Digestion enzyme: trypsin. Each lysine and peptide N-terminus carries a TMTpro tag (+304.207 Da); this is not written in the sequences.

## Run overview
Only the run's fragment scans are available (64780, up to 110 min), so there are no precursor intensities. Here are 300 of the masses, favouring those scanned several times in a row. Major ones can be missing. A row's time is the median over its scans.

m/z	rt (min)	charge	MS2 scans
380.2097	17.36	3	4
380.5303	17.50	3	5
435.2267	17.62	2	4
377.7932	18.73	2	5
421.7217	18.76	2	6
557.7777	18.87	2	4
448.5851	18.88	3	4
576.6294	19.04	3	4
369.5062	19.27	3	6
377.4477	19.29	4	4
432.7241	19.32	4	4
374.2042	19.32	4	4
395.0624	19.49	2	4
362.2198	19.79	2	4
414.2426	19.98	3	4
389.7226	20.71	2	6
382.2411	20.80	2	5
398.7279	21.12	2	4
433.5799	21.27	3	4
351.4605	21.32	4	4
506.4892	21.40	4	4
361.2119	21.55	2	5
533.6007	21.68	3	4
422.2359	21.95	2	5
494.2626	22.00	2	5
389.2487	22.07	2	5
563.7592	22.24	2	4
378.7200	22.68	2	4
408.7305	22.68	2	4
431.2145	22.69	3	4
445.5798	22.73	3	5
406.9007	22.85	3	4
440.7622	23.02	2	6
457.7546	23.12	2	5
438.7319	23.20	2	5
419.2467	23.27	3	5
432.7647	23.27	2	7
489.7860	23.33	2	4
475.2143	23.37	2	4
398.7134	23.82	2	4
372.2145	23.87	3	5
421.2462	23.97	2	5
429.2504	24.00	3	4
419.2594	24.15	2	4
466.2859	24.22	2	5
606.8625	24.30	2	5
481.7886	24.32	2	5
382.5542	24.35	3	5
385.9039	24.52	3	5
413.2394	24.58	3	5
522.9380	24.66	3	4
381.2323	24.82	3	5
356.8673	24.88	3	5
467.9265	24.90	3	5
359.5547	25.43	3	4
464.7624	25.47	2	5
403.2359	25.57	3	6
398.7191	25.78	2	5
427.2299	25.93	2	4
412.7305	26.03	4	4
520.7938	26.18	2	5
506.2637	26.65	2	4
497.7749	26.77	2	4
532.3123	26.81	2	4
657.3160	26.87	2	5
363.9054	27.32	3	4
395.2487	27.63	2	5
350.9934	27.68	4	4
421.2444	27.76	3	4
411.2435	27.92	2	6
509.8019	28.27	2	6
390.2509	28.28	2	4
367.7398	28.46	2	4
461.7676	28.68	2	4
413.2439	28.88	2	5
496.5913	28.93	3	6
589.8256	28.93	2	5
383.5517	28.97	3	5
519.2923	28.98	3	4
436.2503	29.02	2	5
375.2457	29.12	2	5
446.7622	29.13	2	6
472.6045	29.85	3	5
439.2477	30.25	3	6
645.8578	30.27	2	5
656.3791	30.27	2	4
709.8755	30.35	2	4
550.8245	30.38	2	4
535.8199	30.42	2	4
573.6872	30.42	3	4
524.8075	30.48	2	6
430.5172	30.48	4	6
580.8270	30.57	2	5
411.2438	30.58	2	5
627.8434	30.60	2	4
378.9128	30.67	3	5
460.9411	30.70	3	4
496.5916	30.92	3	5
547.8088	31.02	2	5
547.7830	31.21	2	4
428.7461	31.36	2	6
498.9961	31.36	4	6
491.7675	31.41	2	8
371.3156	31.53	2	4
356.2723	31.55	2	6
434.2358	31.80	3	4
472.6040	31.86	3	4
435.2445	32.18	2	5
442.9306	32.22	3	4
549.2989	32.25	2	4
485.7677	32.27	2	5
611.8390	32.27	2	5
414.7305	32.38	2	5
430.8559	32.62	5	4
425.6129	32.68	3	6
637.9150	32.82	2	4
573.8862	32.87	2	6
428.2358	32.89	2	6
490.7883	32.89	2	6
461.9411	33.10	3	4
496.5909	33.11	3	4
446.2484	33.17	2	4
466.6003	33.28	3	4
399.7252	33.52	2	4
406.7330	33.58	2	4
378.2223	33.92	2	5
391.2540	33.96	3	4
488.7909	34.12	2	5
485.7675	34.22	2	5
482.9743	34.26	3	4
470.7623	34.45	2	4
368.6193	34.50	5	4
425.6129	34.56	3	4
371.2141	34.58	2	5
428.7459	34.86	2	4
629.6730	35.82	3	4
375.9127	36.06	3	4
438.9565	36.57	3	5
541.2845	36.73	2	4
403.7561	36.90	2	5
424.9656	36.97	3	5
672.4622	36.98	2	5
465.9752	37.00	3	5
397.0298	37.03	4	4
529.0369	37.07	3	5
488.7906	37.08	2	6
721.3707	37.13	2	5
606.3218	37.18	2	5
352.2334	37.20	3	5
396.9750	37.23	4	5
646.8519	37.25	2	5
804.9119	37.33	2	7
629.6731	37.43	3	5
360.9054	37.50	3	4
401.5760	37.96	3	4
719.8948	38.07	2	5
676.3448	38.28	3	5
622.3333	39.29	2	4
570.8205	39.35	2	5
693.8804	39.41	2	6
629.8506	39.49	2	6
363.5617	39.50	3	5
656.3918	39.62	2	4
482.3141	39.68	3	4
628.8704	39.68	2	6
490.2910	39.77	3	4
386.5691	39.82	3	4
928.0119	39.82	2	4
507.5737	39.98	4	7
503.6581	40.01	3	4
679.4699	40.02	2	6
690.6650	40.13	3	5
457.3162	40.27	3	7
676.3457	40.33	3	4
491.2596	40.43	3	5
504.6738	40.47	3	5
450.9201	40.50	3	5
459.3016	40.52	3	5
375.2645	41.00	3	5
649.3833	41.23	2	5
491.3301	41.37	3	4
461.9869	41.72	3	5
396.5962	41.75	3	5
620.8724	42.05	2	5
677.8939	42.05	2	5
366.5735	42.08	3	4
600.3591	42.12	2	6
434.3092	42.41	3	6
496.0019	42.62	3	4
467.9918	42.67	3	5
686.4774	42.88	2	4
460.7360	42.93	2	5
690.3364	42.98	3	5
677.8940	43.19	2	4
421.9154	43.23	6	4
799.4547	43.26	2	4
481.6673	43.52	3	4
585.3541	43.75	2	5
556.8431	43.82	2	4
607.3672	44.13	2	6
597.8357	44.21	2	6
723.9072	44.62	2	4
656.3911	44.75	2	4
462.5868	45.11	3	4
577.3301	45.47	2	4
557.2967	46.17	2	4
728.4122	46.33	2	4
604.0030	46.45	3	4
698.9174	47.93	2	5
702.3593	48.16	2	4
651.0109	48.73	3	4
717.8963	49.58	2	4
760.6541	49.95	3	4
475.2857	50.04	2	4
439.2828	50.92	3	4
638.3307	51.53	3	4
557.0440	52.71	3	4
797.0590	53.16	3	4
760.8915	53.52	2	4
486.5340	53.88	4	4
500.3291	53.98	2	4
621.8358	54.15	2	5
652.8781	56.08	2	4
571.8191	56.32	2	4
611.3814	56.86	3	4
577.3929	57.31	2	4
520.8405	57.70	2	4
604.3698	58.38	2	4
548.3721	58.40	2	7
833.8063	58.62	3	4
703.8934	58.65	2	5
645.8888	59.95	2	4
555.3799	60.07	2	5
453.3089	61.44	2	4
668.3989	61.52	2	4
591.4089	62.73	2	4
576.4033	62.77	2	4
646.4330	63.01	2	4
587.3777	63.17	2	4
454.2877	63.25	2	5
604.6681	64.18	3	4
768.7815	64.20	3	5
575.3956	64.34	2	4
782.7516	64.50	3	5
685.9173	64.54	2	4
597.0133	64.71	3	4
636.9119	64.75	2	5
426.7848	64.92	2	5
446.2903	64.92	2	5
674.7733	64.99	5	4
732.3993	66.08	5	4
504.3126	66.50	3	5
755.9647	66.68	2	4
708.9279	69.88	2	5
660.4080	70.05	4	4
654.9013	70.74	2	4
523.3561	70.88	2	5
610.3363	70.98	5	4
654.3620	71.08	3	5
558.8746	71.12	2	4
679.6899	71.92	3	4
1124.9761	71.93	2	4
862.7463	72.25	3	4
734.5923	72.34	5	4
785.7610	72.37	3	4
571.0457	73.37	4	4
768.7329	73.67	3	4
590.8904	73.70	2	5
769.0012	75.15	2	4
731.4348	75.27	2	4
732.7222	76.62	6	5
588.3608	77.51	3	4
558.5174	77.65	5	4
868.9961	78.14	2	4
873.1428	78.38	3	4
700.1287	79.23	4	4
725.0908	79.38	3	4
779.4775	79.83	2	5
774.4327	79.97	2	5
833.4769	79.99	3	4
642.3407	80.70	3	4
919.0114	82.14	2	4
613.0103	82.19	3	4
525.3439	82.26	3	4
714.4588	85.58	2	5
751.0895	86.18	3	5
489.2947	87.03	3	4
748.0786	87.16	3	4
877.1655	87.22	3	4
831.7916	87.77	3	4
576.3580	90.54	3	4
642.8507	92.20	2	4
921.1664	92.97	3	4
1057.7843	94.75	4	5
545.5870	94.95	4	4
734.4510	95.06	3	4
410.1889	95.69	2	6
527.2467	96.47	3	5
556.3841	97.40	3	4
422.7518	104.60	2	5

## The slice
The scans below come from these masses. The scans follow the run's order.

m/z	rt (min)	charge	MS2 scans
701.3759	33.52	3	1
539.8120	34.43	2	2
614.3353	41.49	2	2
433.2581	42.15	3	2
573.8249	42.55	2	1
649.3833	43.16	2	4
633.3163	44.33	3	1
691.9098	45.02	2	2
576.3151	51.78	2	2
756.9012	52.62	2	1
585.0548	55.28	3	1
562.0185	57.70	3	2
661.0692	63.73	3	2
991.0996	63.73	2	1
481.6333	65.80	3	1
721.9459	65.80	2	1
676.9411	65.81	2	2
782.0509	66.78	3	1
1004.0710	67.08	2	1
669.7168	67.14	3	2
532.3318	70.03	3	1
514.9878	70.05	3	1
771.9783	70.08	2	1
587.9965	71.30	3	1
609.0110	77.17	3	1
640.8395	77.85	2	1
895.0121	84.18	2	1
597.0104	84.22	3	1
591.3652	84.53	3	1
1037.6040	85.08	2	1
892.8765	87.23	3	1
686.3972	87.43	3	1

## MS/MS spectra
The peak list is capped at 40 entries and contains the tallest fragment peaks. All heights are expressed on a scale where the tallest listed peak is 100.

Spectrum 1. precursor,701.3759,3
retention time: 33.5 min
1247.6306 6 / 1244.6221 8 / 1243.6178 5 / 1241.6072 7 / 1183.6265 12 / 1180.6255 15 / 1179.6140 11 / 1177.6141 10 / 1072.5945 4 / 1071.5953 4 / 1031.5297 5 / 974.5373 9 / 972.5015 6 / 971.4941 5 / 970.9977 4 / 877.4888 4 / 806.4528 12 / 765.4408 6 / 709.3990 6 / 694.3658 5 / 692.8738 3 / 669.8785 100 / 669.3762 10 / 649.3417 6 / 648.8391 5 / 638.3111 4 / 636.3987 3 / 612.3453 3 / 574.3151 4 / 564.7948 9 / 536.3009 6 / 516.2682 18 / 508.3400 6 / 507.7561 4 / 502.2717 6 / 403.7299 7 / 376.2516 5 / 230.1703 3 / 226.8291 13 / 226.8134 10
Ranking:
1) RGNGNNNPPAPPPPGSVR: 0.90
Peak assignments: y8++ (403.7299); b7-NH3++ (507.7561); b7++ (516.2682); y11++ (536.3009); b8++ (564.7948); y6 (612.3453); b10++ (648.8391); b10++ M+1 (649.3417); y7 (709.3990); y8 (806.4528); y9 (877.4888); y10 (974.5373); b7 (1031.5297); y11 (1071.5953); y11 M+1 (1072.5945)

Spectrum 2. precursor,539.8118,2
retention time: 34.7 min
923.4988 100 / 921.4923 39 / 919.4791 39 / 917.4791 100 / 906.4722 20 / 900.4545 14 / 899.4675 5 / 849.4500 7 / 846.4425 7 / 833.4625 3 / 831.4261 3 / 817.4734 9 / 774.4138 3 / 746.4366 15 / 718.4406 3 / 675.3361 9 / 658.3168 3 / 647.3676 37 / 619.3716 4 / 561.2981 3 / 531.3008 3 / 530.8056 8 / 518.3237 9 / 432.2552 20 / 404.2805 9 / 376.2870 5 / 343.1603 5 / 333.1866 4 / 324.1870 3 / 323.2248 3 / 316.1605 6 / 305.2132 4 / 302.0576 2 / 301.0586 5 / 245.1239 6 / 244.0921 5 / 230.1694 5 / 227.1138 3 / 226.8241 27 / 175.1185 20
Ranking:
1) VNEVASR: 0.99
Peak assignments: y1 (175.1185); y2-NH3 (245.1239); cleaved tag (305.2132); y3-NH3 (316.1605); y3 (333.1866); int NEV (343.1603); a1 (376.2870); b1 (404.2805); y4 (432.2552); b2 (518.3237); parent-H2O++ (530.8056); parent-NH3++ (531.3008); y5 (561.2981); a3 (619.3716); b3 (647.3676); y6-NH3 (658.3168); y6 (675.3361); a4 (718.4406); b4 (746.4366); b5 (817.4734)

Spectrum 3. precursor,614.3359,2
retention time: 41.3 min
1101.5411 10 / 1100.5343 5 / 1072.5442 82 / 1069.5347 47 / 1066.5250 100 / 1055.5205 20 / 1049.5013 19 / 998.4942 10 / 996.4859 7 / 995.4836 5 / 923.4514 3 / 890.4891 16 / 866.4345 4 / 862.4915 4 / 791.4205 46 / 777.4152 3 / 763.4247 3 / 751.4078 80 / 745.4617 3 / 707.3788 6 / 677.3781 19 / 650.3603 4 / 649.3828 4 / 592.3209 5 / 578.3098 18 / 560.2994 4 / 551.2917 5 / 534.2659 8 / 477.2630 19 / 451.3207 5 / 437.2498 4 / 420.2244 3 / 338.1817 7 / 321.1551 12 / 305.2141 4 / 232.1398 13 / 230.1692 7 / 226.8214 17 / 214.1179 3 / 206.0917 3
Ranking:
1) GDTVNVYR: 0.99
Peak assignments: cleaved tag (305.2141); y2-NH3 (321.1551); y2 (338.1817); y3-NH3 (420.2244); y3 (437.2498); b2 (477.2630); y4-NH3 (534.2659); y4 (551.2917); b3-H2O (560.2994); b3 (578.3098); a4 (649.3828); y5 (650.3603); b4 (677.3781); y6 (751.4078); a5 (763.4247); b5 (791.4205); a6 (862.4915); y7 (866.4345); b6 (890.4891)

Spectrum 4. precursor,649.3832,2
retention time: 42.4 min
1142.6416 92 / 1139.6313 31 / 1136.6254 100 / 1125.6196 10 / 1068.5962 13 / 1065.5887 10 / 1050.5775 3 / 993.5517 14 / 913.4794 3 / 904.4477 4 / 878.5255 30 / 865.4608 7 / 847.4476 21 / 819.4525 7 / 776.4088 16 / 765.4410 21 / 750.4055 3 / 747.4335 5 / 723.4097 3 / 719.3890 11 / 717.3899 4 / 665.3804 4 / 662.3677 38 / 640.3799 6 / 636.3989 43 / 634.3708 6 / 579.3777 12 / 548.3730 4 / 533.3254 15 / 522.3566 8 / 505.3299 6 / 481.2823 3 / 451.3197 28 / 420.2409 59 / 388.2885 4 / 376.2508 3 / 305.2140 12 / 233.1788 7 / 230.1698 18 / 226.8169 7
Ranking:
1) DIEGGAK: 0.99
Peak assignments: cleaved tag (305.2140); b1 (420.2409); y1 (451.3197); a2 (505.3299); y2 (522.3566); b2 (533.3254); y3 (579.3777); a3 (634.3708); y4 (636.3989); parent-H2O++ (640.3799); b3 (662.3677); b4 (719.3890); y5-H2O (747.4335); y5 (765.4410); b5 (776.4088); a6 (819.4525); b6 (847.4476); y6 (878.5255)

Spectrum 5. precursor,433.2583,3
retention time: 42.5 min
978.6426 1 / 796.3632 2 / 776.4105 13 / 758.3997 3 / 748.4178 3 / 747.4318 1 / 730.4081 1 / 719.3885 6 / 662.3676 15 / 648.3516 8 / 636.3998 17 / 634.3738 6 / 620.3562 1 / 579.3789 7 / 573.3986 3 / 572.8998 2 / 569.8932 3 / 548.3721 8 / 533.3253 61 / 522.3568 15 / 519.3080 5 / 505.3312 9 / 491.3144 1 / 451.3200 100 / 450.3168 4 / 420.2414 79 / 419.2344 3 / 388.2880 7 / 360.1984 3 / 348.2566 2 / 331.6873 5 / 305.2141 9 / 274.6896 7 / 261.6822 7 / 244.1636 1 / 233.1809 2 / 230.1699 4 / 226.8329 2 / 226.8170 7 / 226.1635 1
Same neutral mass as scan 4, in a different charge state and at about the same time. The peaks in common include scan 4's b2, b3, b4, b5, y1, y2, y3 and y4.
Ranking:
1) DIEGGAK: 0.99
Peak assignments: y1++ (226.1635); y2++ (261.6822); cleaved tag (305.2141); b1 (420.2414); y1 (451.3200); a2 (505.3312); y2 (522.3568); b2 (533.3253); y3 (579.3789); a3 (634.3738); y4 (636.3998); b3 (662.3676); b4 (719.3885); y5-H2O (747.4318); y5-NH3 (748.4178); b5-H2O (758.3997); b5 (776.4105)

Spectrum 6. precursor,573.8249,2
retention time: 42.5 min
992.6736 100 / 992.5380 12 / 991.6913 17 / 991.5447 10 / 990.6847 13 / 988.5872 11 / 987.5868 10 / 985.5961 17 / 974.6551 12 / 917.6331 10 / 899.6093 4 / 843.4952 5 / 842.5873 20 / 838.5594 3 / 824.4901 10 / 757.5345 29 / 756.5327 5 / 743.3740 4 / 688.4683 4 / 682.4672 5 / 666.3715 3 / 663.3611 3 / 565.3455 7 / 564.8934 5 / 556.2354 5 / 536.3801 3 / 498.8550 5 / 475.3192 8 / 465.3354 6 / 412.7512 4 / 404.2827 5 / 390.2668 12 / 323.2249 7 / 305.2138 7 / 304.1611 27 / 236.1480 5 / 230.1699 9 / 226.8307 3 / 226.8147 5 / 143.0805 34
Ranking:
1) VAVPGDER: 0.30
Peak assignments: y2 (304.1611); cleaved tag (305.2138); b1 (404.2827); b2 (475.3192); y5-NH3 (556.2354); y7 (743.3740); b6 (843.4952)

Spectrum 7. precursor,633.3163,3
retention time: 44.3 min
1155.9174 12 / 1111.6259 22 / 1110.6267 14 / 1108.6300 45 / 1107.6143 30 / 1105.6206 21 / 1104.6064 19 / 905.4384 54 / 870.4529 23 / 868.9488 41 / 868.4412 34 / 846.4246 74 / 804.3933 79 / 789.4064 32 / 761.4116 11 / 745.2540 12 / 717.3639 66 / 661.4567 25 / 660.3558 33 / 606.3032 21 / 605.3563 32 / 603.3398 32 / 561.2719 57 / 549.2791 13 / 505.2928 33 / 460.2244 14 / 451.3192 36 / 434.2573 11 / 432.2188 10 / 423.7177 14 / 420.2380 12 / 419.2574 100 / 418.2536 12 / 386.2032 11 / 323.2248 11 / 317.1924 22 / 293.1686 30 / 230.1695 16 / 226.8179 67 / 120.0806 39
Ranking:
1) NPSGEGFTSGVTNNGR: 0.99
Peak assignments: F immonium (120.0806); b1 (419.2574); y4 (460.2244); y5 (561.2719); b3 (603.3398); b4 (660.3558); y7 (717.3639); a5 (761.4116); b5 (789.4064); y8 (804.3933); b6 (846.4246); y9 (905.4384)

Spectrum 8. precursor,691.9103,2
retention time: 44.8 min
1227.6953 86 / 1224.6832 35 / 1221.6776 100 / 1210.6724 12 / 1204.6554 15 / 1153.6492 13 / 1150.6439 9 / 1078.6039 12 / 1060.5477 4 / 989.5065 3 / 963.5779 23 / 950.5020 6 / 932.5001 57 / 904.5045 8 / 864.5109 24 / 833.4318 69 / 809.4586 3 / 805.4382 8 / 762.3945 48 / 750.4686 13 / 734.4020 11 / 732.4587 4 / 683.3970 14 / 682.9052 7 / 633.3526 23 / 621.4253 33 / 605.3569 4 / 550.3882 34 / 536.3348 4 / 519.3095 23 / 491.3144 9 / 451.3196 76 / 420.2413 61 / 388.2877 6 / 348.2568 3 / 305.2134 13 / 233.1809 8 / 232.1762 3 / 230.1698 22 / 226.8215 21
Ranking:
1) DVNEAVK: 0.99
Peak assignments: cleaved tag (305.2134); b1 (420.2413); y1 (451.3196); a2 (491.3144); b2 (519.3095); y2 (550.3882); a3 (605.3569); y3 (621.4253); b3 (633.3526); parent-H2O++ (682.9052); parent-NH3++ (683.3970); y4-H2O (732.4587); a4 (734.4020); y4 (750.4686); b4 (762.3945); a5 (805.4382); b5 (833.4318); y5 (864.5109); a6 (904.5045); b6 (932.5001); y6 (963.5779)

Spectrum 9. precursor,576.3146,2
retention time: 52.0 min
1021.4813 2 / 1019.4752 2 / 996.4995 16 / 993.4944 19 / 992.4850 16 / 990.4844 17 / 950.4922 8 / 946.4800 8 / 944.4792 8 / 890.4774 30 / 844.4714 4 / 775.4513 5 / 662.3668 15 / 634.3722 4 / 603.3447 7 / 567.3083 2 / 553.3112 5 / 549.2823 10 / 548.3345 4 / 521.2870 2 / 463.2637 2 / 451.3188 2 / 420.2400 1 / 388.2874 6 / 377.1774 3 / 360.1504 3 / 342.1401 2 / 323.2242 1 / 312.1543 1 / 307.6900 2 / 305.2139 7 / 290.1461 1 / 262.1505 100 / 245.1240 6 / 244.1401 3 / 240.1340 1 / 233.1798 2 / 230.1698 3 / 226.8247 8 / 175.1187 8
Ranking:
1) DEIIDSR: 0.75
Peak assignments: y1 (175.1187); y2-H2O (244.1401); y2-NH3 (245.1240); y2 (262.1505); cleaved tag (305.2139); y3-NH3 (360.1504); y3 (377.1774); b1 (420.2400); a2 (521.2870); b2 (549.2823); parent-H2O++ (567.3083); y5 (603.3447); a3 (634.3722); b3 (662.3668); b4 (775.4513); b5 (890.4774)

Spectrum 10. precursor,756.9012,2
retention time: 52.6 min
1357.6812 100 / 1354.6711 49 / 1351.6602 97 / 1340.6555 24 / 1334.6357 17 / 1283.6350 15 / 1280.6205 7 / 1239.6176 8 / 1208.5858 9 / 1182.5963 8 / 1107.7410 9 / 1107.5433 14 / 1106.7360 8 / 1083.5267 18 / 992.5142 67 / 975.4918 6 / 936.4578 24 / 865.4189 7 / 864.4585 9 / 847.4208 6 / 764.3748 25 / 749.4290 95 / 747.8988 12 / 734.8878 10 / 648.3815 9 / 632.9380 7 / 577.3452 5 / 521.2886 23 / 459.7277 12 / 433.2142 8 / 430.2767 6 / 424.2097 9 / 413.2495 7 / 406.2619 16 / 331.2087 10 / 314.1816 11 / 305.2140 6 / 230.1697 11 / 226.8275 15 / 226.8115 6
Ranking:
1) TDQDTAFVGVR: 0.99
Peak assignments: cleaved tag (305.2140); y3-NH3 (314.1816); y3 (331.2087); b1 (406.2619); y4-NH3 (413.2495); y4 (430.2767); b2 (521.2886); y5 (577.3452); y6 (648.3815); parent-H2O++ (747.8988); y7 (749.4290); b4 (764.3748); y8 (864.4585); b5 (865.4189); b6 (936.4578); y9-NH3 (975.4918); y9 (992.5142); b7 (1083.5267); y10 (1107.5433); b8 (1182.5963); b9 (1239.6176)

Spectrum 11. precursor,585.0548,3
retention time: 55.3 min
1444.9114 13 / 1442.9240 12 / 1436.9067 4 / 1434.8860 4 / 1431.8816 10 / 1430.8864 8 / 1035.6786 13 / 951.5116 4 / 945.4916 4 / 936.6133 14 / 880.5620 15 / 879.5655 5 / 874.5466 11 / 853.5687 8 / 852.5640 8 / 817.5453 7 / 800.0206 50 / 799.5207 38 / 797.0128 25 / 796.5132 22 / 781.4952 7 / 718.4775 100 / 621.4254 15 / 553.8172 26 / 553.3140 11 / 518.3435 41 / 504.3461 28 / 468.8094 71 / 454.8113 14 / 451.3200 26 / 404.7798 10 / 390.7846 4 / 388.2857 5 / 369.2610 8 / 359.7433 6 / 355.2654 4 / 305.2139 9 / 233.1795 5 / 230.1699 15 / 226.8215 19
Ranking:
1) KAQVPGLK: 0.99
Peak assignments: cleaved tag (305.2139); y4++ (359.7433); b1++ (369.2610); b2++ (404.7798); y1 (451.3200); b3++ (468.8094); b4++ (518.3435); y3 (621.4254); y4 (718.4775); y5 (817.5453); b3 (936.6133); b4 (1035.6786)

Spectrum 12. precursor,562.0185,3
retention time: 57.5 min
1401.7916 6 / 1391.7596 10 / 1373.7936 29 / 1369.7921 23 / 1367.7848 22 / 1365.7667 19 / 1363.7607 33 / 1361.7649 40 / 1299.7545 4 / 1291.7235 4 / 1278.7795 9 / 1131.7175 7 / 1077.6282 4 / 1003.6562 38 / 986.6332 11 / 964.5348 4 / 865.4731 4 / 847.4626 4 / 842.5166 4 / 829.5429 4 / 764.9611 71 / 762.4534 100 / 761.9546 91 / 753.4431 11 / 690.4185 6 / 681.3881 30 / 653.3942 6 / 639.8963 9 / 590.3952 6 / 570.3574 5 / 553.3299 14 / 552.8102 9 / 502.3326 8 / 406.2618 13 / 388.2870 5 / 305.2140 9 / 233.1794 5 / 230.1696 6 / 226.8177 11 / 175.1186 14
Ranking:
1) TFQPSVLKR: 0.99
Peak assignments: y1 (175.1186); cleaved tag (305.2140); b1 (406.2618); y6++ (502.3326); b2 (553.3299); y2-NH3 (590.3952); y8++ (639.8963); a3 (653.3942); b3 (681.3881); int PSVLK (829.5429); b5-H2O (847.4626); b5 (865.4731); b6 (964.5348); y6-NH3 (986.6332); y6 (1003.6562); b7 (1077.6282); y7 (1131.7175); y8 (1278.7795)

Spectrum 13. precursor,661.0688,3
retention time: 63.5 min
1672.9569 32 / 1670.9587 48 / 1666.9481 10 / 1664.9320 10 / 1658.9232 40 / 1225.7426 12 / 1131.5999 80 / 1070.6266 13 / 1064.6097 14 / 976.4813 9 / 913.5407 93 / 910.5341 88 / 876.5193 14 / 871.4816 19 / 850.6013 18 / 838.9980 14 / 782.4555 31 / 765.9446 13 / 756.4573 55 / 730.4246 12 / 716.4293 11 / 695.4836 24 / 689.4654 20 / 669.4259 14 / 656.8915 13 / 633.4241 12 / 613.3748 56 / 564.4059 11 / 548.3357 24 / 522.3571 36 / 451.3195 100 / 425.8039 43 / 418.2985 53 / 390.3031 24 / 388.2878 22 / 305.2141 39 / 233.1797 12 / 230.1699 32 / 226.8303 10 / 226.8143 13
Ranking:
1) IKPYDSFAK: 0.99
Peak assignments: cleaved tag (305.2141); a1 (390.3031); b1 (418.2985); b2++ (425.8039); y1 (451.3195); y2 (522.3571); b5++ (613.3748); b6++ (656.8915); y3 (669.4259); b7++ (730.4246); y4 (756.4573); b8++ (765.9446); y8++ (782.4555); b2 (850.6013); y5 (871.4816); y7 (1131.5999); b5 (1225.7426)

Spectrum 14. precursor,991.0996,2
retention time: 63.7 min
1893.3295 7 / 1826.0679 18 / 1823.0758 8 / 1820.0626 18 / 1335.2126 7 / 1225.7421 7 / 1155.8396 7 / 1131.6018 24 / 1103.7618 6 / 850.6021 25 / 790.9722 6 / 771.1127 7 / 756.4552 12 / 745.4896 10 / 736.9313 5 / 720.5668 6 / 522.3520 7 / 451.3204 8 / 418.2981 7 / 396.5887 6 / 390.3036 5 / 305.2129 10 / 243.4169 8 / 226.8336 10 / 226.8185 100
Same neutral mass as scan 13, at another charge and at about the same time. The peaks in common include that scan's b1, b2, b5, y1, y2, y4 and y7.
Ranking:
1) IKPYDSFAK: 0.99
Peak assignments: cleaved tag (305.2129); a1 (390.3036); b1 (418.2981); y1 (451.3204); y2 (522.3520); y4 (756.4552); b2 (850.6021); y7 (1131.6018); b5 (1225.7421)

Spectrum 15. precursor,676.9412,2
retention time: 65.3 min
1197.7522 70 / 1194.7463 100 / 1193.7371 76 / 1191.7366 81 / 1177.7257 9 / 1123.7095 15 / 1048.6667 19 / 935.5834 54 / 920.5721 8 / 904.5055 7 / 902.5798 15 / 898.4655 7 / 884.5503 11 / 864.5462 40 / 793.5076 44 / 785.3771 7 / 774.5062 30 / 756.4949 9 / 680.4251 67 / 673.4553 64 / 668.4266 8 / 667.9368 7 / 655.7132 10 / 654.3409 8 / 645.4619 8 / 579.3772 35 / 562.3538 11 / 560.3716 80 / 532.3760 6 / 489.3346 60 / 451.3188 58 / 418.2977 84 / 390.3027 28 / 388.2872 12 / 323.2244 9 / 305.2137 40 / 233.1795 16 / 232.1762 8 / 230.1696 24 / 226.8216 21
Ranking:
1) LAALTQK: 0.99
Peak assignments: cleaved tag (305.2137); a1 (390.3027); b1 (418.2977); y1 (451.3188); b2 (489.3346); a3 (532.3760); b3 (560.3716); y2-NH3 (562.3538); y2 (579.3772); a4 (645.4619); parent-H2O++ (667.9368); parent-NH3++ (668.4266); b4 (673.4553); y3 (680.4251); b5-H2O (756.4949); b5 (774.5062); y4 (793.5076); y5 (864.5462); b6-H2O (884.5503); y6 (935.5834)

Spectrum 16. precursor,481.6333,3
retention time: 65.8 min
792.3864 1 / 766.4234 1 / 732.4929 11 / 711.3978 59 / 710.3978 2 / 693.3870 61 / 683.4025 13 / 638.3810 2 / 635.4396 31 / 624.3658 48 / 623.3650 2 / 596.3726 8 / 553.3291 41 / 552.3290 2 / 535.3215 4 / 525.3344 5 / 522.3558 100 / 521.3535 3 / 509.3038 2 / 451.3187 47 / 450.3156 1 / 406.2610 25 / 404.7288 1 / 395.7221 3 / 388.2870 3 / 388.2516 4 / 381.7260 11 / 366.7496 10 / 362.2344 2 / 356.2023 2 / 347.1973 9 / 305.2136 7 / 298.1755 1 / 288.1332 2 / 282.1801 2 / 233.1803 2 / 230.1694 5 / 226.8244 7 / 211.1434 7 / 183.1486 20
Ranking:
1) TFASPLAK: 0.99
Peak assignments: int PL-CO (183.1486); int PL (211.1434); int PLA (282.1801); int SPL (298.1755); cleaved tag (305.2136); y4++ (366.7496); b1 (406.2610); y1 (451.3187); y2 (522.3558); a2 (525.3344); b2-H2O (535.3215); b2 (553.3291); a3 (596.3726); b3 (624.3658); y3 (635.4396); a4 (683.4025); b4-H2O (693.3870); b4 (711.3978); y4 (732.4929)

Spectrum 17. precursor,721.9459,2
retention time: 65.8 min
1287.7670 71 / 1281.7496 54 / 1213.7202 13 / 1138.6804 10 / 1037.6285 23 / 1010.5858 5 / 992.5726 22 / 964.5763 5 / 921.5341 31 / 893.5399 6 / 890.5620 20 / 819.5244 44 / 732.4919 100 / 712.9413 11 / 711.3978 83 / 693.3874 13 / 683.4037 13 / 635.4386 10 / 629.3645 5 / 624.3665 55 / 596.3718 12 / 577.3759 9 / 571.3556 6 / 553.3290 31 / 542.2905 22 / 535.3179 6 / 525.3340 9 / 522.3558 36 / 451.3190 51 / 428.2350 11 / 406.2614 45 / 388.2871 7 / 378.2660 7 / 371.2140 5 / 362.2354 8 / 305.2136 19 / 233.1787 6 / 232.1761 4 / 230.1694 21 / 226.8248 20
The same neutral mass as scan 16, at another charge and at about the same time. Recurring here: that scan's b1, b2, b3, b4, y1, y2, y3 and y4.
Ranking:
1) TFASPLAK: 0.99
Peak assignments: cleaved tag (305.2136); a1 (378.2660); b1 (406.2614); y1 (451.3190); y2 (522.3558); a2 (525.3340); b2-H2O (535.3179); b2 (553.3290); a3 (596.3718); b3 (624.3665); y3 (635.4386); a4 (683.4037); b4-H2O (693.3874); b4 (711.3978); parent-H2O++ (712.9413); y4 (732.4919); y5 (819.5244); y6 (890.5620); a6 (893.5399); b6 (921.5341); a7 (964.5763); b7 (992.5726); y7 (1037.6285)

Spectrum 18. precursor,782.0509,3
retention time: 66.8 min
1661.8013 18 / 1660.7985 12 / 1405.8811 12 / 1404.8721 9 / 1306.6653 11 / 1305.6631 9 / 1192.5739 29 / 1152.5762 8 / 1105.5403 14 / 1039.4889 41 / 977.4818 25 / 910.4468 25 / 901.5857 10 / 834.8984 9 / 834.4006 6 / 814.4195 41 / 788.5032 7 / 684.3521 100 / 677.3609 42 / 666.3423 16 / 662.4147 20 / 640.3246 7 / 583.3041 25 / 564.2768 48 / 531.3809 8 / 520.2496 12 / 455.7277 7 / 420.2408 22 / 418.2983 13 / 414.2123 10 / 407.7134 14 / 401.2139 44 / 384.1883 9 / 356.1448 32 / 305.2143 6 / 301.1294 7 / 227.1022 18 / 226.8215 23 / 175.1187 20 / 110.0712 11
Ranking:
1) DYTPEELSQYHLYPER: 0.99
Peak assignments: H immonium (110.0712); y1 (175.1187); int PE (227.1022); int YH (301.1294); cleaved tag (305.2143); int PEE (356.1448); y3-NH3 (384.1883); y3 (401.2139); y6++ (407.7134); int YHL (414.2123); b1 (420.2408); y4 (564.2768); b2 (583.3041); b3-H2O (666.3423); y5 (677.3609); b3 (684.3521); y6 (814.4195); b11++ (834.4006); b11++ M+1 (834.8984); b5 (910.4468); y7 (977.4818); b6 (1039.4889); y8 (1105.5403); b7 (1152.5762); y9 (1192.5739); y10 (1305.6631); y10 M+1 (1306.6653); y13 (1660.7985); y13 M+1 (1661.8013)

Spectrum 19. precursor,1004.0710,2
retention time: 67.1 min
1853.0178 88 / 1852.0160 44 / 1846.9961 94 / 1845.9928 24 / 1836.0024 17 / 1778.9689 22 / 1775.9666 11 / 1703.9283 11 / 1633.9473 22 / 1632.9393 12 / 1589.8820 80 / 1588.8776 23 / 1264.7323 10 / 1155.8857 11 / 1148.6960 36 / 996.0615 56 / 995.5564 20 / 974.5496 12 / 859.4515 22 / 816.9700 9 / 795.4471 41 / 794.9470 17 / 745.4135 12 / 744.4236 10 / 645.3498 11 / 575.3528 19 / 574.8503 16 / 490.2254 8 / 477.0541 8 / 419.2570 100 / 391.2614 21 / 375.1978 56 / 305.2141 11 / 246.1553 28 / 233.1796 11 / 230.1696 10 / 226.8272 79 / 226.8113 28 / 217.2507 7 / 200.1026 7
Ranking:
1) NPEVDKLIDEAR: 0.99
Peak assignments: y2 (246.1553); cleaved tag (305.2141); y3 (375.1978); a1 (391.2614); b1 (419.2570); y4 (490.2254); y7++ (574.8503); y7++ M+1 (575.3528); b3 (645.3498); b4 (744.4236); y11++ (794.9470); b9++ (816.9700); b5 (859.4515); parent-NH3++ (995.5564); y7 (1148.6960); y11 (1588.8776); b9 (1632.9393); b9 M+1 (1633.9473)

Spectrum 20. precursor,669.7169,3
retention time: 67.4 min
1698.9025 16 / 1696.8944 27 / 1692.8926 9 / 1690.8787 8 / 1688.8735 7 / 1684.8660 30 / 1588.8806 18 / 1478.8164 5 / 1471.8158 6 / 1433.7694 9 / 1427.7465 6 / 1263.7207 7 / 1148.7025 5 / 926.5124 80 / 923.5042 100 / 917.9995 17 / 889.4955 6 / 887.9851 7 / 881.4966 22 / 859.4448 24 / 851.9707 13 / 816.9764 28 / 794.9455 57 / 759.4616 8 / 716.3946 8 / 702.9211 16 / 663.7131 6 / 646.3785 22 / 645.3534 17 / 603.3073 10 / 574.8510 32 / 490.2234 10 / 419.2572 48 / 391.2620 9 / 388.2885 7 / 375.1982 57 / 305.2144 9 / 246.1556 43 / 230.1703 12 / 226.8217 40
Same neutral mass as scan 19, in a different charge state and at about the same time. Recurring here: that scan's b9++, y2, y3, y4, y7, y7++, y11 and y11++.
Ranking:
1) NPEVDKLIDEAR: 0.99
Peak assignments: y2 (246.1556); cleaved tag (305.2144); y3 (375.1982); a1 (391.2620); b1 (419.2572); y4 (490.2234); y7++ (574.8510); y5 (603.3073); b3 (645.3534); b6++ (646.3785); parent-H2O+++ (663.7131); b7++ (702.9211); y6 (716.3946); b8++ (759.4616); y11++ (794.9455); b9++ (816.9764); b5 (859.4448); b10++ (881.4966); y7 (1148.7025); y8 (1263.7207); y11 (1588.8806)

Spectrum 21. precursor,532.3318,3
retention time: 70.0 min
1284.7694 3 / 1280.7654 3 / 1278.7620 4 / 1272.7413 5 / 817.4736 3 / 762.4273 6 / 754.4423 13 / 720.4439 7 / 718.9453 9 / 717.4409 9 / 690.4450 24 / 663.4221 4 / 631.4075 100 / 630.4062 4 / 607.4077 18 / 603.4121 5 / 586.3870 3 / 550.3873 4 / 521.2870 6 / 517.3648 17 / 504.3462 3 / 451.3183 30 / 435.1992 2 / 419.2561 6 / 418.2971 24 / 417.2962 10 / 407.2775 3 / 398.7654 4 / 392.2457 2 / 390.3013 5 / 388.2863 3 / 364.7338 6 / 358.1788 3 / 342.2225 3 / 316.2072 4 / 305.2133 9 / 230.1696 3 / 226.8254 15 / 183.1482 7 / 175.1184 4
Ranking:
1) IVNPIM[Oxidation]GVK: 0.99
Peak assignments: cleaved tag (305.2133); int PIM[Oxidation] (358.1788); a1 (390.3013); b1 (418.2971); y1 (451.3183); b2 (517.3648); y2 (550.3873); a3 (603.4121); y3 (607.4077); b3 (631.4075); y4-CH4SO (690.4450); y4 (754.4423)

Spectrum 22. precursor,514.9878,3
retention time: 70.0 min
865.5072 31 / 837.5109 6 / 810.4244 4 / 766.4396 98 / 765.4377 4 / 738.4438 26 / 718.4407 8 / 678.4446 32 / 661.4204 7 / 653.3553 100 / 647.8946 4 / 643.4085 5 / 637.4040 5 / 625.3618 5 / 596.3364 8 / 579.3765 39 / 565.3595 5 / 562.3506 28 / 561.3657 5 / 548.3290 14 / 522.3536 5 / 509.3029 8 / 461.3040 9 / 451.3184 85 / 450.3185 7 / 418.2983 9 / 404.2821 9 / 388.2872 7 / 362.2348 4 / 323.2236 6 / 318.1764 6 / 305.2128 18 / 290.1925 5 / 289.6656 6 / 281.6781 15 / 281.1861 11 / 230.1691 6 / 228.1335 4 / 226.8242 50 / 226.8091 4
Ranking:
1) GFSGLVVQK: 0.99
Peak assignments: int VQ (228.1335); y2-NH3++ (281.6781); y2++ (290.1925); cleaved tag (305.2128); b1 (362.2348); y1 (451.3184); b2 (509.3029); y2-H2O (561.3657); y2-NH3 (562.3506); y2 (579.3765); b3 (596.3364); a4 (625.3618); b4 (653.3553); y3-NH3 (661.4204); y3 (678.4446); a5 (738.4438); b5 (766.4396); a6 (837.5109); b6 (865.5072)

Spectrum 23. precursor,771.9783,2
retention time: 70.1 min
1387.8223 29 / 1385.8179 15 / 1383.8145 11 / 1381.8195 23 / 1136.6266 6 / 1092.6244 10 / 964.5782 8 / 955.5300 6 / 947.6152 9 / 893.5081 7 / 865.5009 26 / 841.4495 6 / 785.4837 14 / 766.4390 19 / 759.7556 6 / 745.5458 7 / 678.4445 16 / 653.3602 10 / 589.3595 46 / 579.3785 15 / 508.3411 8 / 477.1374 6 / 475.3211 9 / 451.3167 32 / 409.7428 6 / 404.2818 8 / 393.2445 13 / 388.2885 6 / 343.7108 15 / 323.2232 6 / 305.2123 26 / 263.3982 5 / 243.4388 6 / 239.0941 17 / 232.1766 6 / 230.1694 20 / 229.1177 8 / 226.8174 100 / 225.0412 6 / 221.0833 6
The same neutral mass as scan 22, in a different charge state and at about the same time. Shared peaks include scan 22's b4, b5, b6, y1, y2 and y3.
Ranking:
1) GFSGLVVQK: 0.99
Peak assignments: cleaved tag (305.2123); y1 (451.3167); y2 (579.3785); b4 (653.3602); y3 (678.4445); b5 (766.4390); b6 (865.5009); y6 (947.6152); b7 (964.5782); b8 (1092.6244)

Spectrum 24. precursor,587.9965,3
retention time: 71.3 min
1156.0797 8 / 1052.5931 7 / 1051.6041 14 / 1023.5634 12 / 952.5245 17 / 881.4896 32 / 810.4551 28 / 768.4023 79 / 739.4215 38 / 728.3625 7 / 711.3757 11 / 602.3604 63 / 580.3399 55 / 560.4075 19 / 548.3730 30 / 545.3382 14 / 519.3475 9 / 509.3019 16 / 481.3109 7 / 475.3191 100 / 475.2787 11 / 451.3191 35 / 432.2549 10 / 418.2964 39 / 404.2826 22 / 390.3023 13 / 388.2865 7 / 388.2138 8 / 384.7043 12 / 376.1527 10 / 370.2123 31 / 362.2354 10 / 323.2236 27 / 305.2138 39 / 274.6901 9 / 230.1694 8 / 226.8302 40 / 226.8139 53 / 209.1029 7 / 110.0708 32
Ranking:
1) GFAMGLAAHGLGTVR: 0.99
Peak assignments: H immonium (110.0708); int AH (209.1029); cleaved tag (305.2138); b1 (362.2354); y7++ (370.2123); y4 (432.2549); a2 (481.3109); b2 (509.3019); y5 (545.3382); b3 (580.3399); y6 (602.3604); b4 (711.3757); y7 (739.4215); b5 (768.4023); y8 (810.4551); b6 (881.4896); b7 (952.5245); b8 (1023.5634); y11 (1051.6041)

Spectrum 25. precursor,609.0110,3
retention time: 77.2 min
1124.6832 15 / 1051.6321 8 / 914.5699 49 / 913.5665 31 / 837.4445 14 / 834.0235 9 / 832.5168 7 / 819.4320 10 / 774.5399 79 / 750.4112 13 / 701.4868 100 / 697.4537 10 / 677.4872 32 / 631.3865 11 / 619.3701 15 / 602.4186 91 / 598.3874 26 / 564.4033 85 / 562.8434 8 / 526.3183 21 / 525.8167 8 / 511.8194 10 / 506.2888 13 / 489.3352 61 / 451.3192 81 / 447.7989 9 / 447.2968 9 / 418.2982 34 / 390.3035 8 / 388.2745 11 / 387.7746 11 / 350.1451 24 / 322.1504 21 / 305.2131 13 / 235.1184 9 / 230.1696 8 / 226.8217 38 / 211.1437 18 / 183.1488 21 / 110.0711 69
Ranking:
1) NSLMSYQVFK: 0.99
Peak assignments: cleaved tag (305.2131); y1 (451.3192); b2 (506.2888); y2 (598.3874); b3 (619.3701); y3 (697.4537); b4 (750.4112); b5-H2O (819.4320); b5 (837.4445)
Likely co-fragmented peptide: LAIVPDHPLLK (3+), giving b2 (489.3352); y2 (564.4033); b3 (602.4186); y3 (677.4872); b4 (701.4868); y4 (774.5399); b6 (913.5665)

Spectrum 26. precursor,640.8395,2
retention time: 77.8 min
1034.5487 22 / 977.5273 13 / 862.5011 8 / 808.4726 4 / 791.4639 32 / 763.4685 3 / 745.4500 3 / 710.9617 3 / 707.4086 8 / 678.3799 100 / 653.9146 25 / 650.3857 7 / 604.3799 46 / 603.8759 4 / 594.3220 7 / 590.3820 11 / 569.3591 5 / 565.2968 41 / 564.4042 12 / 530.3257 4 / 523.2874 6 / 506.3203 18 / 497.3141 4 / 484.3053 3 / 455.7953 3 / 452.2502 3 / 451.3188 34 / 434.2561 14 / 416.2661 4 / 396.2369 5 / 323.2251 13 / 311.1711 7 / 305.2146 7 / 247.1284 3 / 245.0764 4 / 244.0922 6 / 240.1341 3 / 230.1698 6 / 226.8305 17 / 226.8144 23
Ranking:
1) EMLIADGID: 0.99
Peak assignments: int ADG (244.0922); y2 (247.1284); cleaved tag (305.2146); b1 (434.2561); b2 (565.2968); a3 (650.3857); b3 (678.3799); a4 (763.4685); b4 (791.4639); b5 (862.5011); b6 (977.5273); b7 (1034.5487)

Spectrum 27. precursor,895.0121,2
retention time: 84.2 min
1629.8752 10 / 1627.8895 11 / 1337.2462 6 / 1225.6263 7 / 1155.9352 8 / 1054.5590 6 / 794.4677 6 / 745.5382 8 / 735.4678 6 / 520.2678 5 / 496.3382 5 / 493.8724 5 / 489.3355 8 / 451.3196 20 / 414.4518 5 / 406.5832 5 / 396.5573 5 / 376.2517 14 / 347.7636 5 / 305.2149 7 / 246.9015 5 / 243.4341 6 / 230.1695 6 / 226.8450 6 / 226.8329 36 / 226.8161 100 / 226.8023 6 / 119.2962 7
Ranking:
1) AIFSAMENGLK: 0.99
Peak assignments: cleaved tag (305.2149); b1 (376.2517); y1 (451.3196); b2 (489.3355); y4 (735.4678); b5 (794.4677); b7 (1054.5590); b9 (1225.6263)

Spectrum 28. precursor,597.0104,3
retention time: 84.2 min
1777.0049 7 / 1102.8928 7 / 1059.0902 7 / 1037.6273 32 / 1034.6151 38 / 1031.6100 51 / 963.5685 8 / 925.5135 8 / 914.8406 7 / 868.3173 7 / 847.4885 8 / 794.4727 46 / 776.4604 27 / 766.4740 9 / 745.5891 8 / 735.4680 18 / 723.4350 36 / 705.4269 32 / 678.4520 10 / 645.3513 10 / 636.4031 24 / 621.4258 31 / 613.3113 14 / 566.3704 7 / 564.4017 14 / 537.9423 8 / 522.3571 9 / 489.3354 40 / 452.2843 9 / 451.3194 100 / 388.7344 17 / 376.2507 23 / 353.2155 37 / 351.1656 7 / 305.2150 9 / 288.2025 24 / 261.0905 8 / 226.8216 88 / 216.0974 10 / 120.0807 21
The same neutral mass as scan 27, in a different charge state and at about the same time. Recurring here: that scan's b1, b2, b5, y1 and y4.
Ranking:
1) AIFSAMENGLK: 0.99
Peak assignments: F immonium (120.0807); int ME (261.0905); cleaved tag (305.2150); b1 (376.2507); y1 (451.3194); b2 (489.3354); y2 (564.4017); y3 (621.4258); b3 (636.4031); b4-H2O (705.4269); b4 (723.4350); y4 (735.4680); a5 (766.4740); b5-H2O (776.4604); b5 (794.4727); y5-NH3 (847.4885); b6 (925.5135)

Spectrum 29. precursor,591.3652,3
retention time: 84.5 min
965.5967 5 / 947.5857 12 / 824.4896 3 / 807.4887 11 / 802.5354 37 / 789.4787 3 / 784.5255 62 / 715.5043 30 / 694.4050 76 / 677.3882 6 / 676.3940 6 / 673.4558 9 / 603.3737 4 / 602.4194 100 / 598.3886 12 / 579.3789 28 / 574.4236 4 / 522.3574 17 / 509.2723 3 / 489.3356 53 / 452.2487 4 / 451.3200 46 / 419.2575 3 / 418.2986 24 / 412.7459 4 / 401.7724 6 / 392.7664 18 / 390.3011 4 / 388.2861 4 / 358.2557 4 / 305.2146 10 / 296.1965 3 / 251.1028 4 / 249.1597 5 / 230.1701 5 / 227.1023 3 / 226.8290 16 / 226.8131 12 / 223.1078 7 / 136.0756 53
Ranking:
1) IALISYIDGAK: 0.99
Peak assignments: Y immonium (136.0756); int SY-CO (223.1078); int SY (251.1028); cleaved tag (305.2146); a1 (390.3011); b1 (418.2986); y1 (451.3200); b2 (489.3356); y2 (522.3574); a3 (574.4236); y3 (579.3789); b3 (602.4194); y4-H2O (676.3940); y4 (694.4050); b4 (715.5043); b5-H2O (784.5255); y5-H2O (789.4787); b5 (802.5354); y5 (807.4887); b6-H2O (947.5857); b6 (965.5967)

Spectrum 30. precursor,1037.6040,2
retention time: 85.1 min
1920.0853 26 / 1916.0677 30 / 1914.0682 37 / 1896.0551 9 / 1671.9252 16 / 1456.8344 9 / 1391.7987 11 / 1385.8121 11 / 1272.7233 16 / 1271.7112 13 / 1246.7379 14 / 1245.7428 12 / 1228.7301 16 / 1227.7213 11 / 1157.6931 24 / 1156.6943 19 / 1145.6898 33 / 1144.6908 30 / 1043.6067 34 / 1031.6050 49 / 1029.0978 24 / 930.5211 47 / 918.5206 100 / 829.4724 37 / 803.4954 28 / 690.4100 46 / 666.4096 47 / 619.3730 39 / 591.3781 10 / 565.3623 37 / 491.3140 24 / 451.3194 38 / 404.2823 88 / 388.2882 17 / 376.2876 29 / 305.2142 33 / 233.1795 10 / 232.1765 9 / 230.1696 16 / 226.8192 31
Ranking:
1) VSQALDILTYTNK: 0.99
Peak assignments: cleaved tag (305.2142); a1 (376.2876); b1 (404.2823); y1 (451.3194); b2 (491.3140); y2 (565.3623); a3 (591.3781); b3 (619.3730); y3 (666.4096); b4 (690.4100); b5 (803.4954); y4 (829.4724); b6 (918.5206); y5 (930.5211); parent-NH3++ (1029.0978); b7 (1031.6050); y6 (1043.6067); b8 (1144.6908); b8 M+1 (1145.6898); y7 (1156.6943); y7 M+1 (1157.6931); b9-H2O (1227.7213); b9-H2O M+1 (1228.7301); b9 (1245.7428); b9 M+1 (1246.7379); y8 (1271.7112); y8 M+1 (1272.7233)

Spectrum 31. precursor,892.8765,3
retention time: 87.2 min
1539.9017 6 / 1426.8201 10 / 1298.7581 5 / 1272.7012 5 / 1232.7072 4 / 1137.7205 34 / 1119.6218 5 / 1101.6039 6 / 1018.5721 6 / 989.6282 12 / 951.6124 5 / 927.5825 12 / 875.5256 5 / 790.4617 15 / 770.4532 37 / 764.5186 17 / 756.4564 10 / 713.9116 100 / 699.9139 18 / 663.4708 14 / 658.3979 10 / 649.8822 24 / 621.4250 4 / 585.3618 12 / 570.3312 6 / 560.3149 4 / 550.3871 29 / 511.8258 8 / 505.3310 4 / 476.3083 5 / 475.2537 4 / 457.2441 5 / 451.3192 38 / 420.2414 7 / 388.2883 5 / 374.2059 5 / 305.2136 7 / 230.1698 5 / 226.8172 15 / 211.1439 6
Ranking:
1) DKVAFEQIPLYTLVK: 0.50
2) DKVAFEQLPLYTLVK: 0.50
The sequence fits with Ile and with Leu.
Peak assignments for the first candidate: int IP (211.1439); cleaved tag (305.2136); int PLY (374.2059); b1 (420.2414); y1 (451.3192); int PLYT (475.2537); b3++ (476.3083); b4++ (511.8258); y2 (550.3871); b5++ (585.3618); b6++ (649.8822); y3 (663.4708); b7++ (713.9116); y4 (764.5186); b8++ (770.4532); b10++ (875.5256); y5 (927.5825); b3 (951.6124); y7 (1137.7205); b6 (1298.7581); b7 (1426.8201); b8 (1539.9017)
Likely co-fragmented peptide: LSLGDLDTLMPQDM[Oxidation]INAKPISAAVK (4+), giving b2 (505.3310); y3 (621.4250); b5 (790.4617); y7 (989.6282); b7 (1018.5721); b8 (1119.6218); b9 (1232.7072)

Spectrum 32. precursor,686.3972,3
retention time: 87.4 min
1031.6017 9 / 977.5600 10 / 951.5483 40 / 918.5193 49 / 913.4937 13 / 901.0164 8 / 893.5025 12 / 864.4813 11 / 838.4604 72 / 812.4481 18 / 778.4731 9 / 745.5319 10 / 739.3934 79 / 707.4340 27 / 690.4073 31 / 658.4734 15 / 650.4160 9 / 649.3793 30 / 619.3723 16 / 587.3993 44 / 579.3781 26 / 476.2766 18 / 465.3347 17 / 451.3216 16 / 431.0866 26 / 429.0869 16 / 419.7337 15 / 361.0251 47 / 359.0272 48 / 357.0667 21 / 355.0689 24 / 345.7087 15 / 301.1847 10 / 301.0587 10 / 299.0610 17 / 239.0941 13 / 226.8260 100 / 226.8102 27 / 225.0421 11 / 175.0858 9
Against scan 30, this peptide measures about 17.02 Da lighter. Shared peaks include that scan's b3, b4, b6, b7 and y1. Shifted by that mass: that scan's y3 to 649.3793, y4 to 812.4481, y5 to 913.4937.
Ranking:
1) VSQALDILTYTN[Ammonia-loss]K: 0.75
Peak assignments: y1 (451.3216); b3 (619.3723); y3 (649.3793); b4 (690.4073); y4 (812.4481); y5 (913.4937); b6 (918.5193); b7 (1031.6017)

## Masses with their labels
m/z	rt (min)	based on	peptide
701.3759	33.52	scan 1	RGNGNNNPPAPPPPGSVR
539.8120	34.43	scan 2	VNEVASR
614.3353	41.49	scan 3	GDTVNVYR
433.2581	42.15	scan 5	DIEGGAK
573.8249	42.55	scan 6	VAVPGDER (only a guess)
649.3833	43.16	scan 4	DIEGGAK
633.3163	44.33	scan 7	NPSGEGFTSGVTNNGR
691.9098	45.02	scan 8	DVNEAVK
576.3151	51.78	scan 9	DEIIDSR (uncertain)
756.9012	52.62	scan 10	TDQDTAFVGVR
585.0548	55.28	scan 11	KAQVPGLK
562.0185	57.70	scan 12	TFQPSVLKR
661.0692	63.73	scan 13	IKPYDSFAK
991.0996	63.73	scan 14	IKPYDSFAK
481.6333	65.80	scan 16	TFASPLAK
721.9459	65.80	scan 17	TFASPLAK
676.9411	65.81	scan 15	LAALTQK
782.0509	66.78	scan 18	DYTPEELSQYHLYPER
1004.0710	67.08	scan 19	NPEVDKLIDEAR
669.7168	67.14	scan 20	NPEVDKLIDEAR
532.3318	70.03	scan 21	IVNPIM[Oxidation]GVK
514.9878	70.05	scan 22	GFSGLVVQK
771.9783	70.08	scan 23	GFSGLVVQK
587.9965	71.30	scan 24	GFAMGLAAHGLGTVR
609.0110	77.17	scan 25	NSLMSYQVFK
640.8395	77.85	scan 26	EMLIADGID
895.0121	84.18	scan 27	AIFSAMENGLK
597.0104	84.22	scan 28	AIFSAMENGLK
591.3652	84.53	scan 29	IALISYIDGAK
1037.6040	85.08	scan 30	VSQALDILTYTNK
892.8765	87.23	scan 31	DKVAFEQIPLYTLVK (I or L uncertain)
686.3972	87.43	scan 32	VSQALDILTYTN[Ammonia-loss]K (uncertain)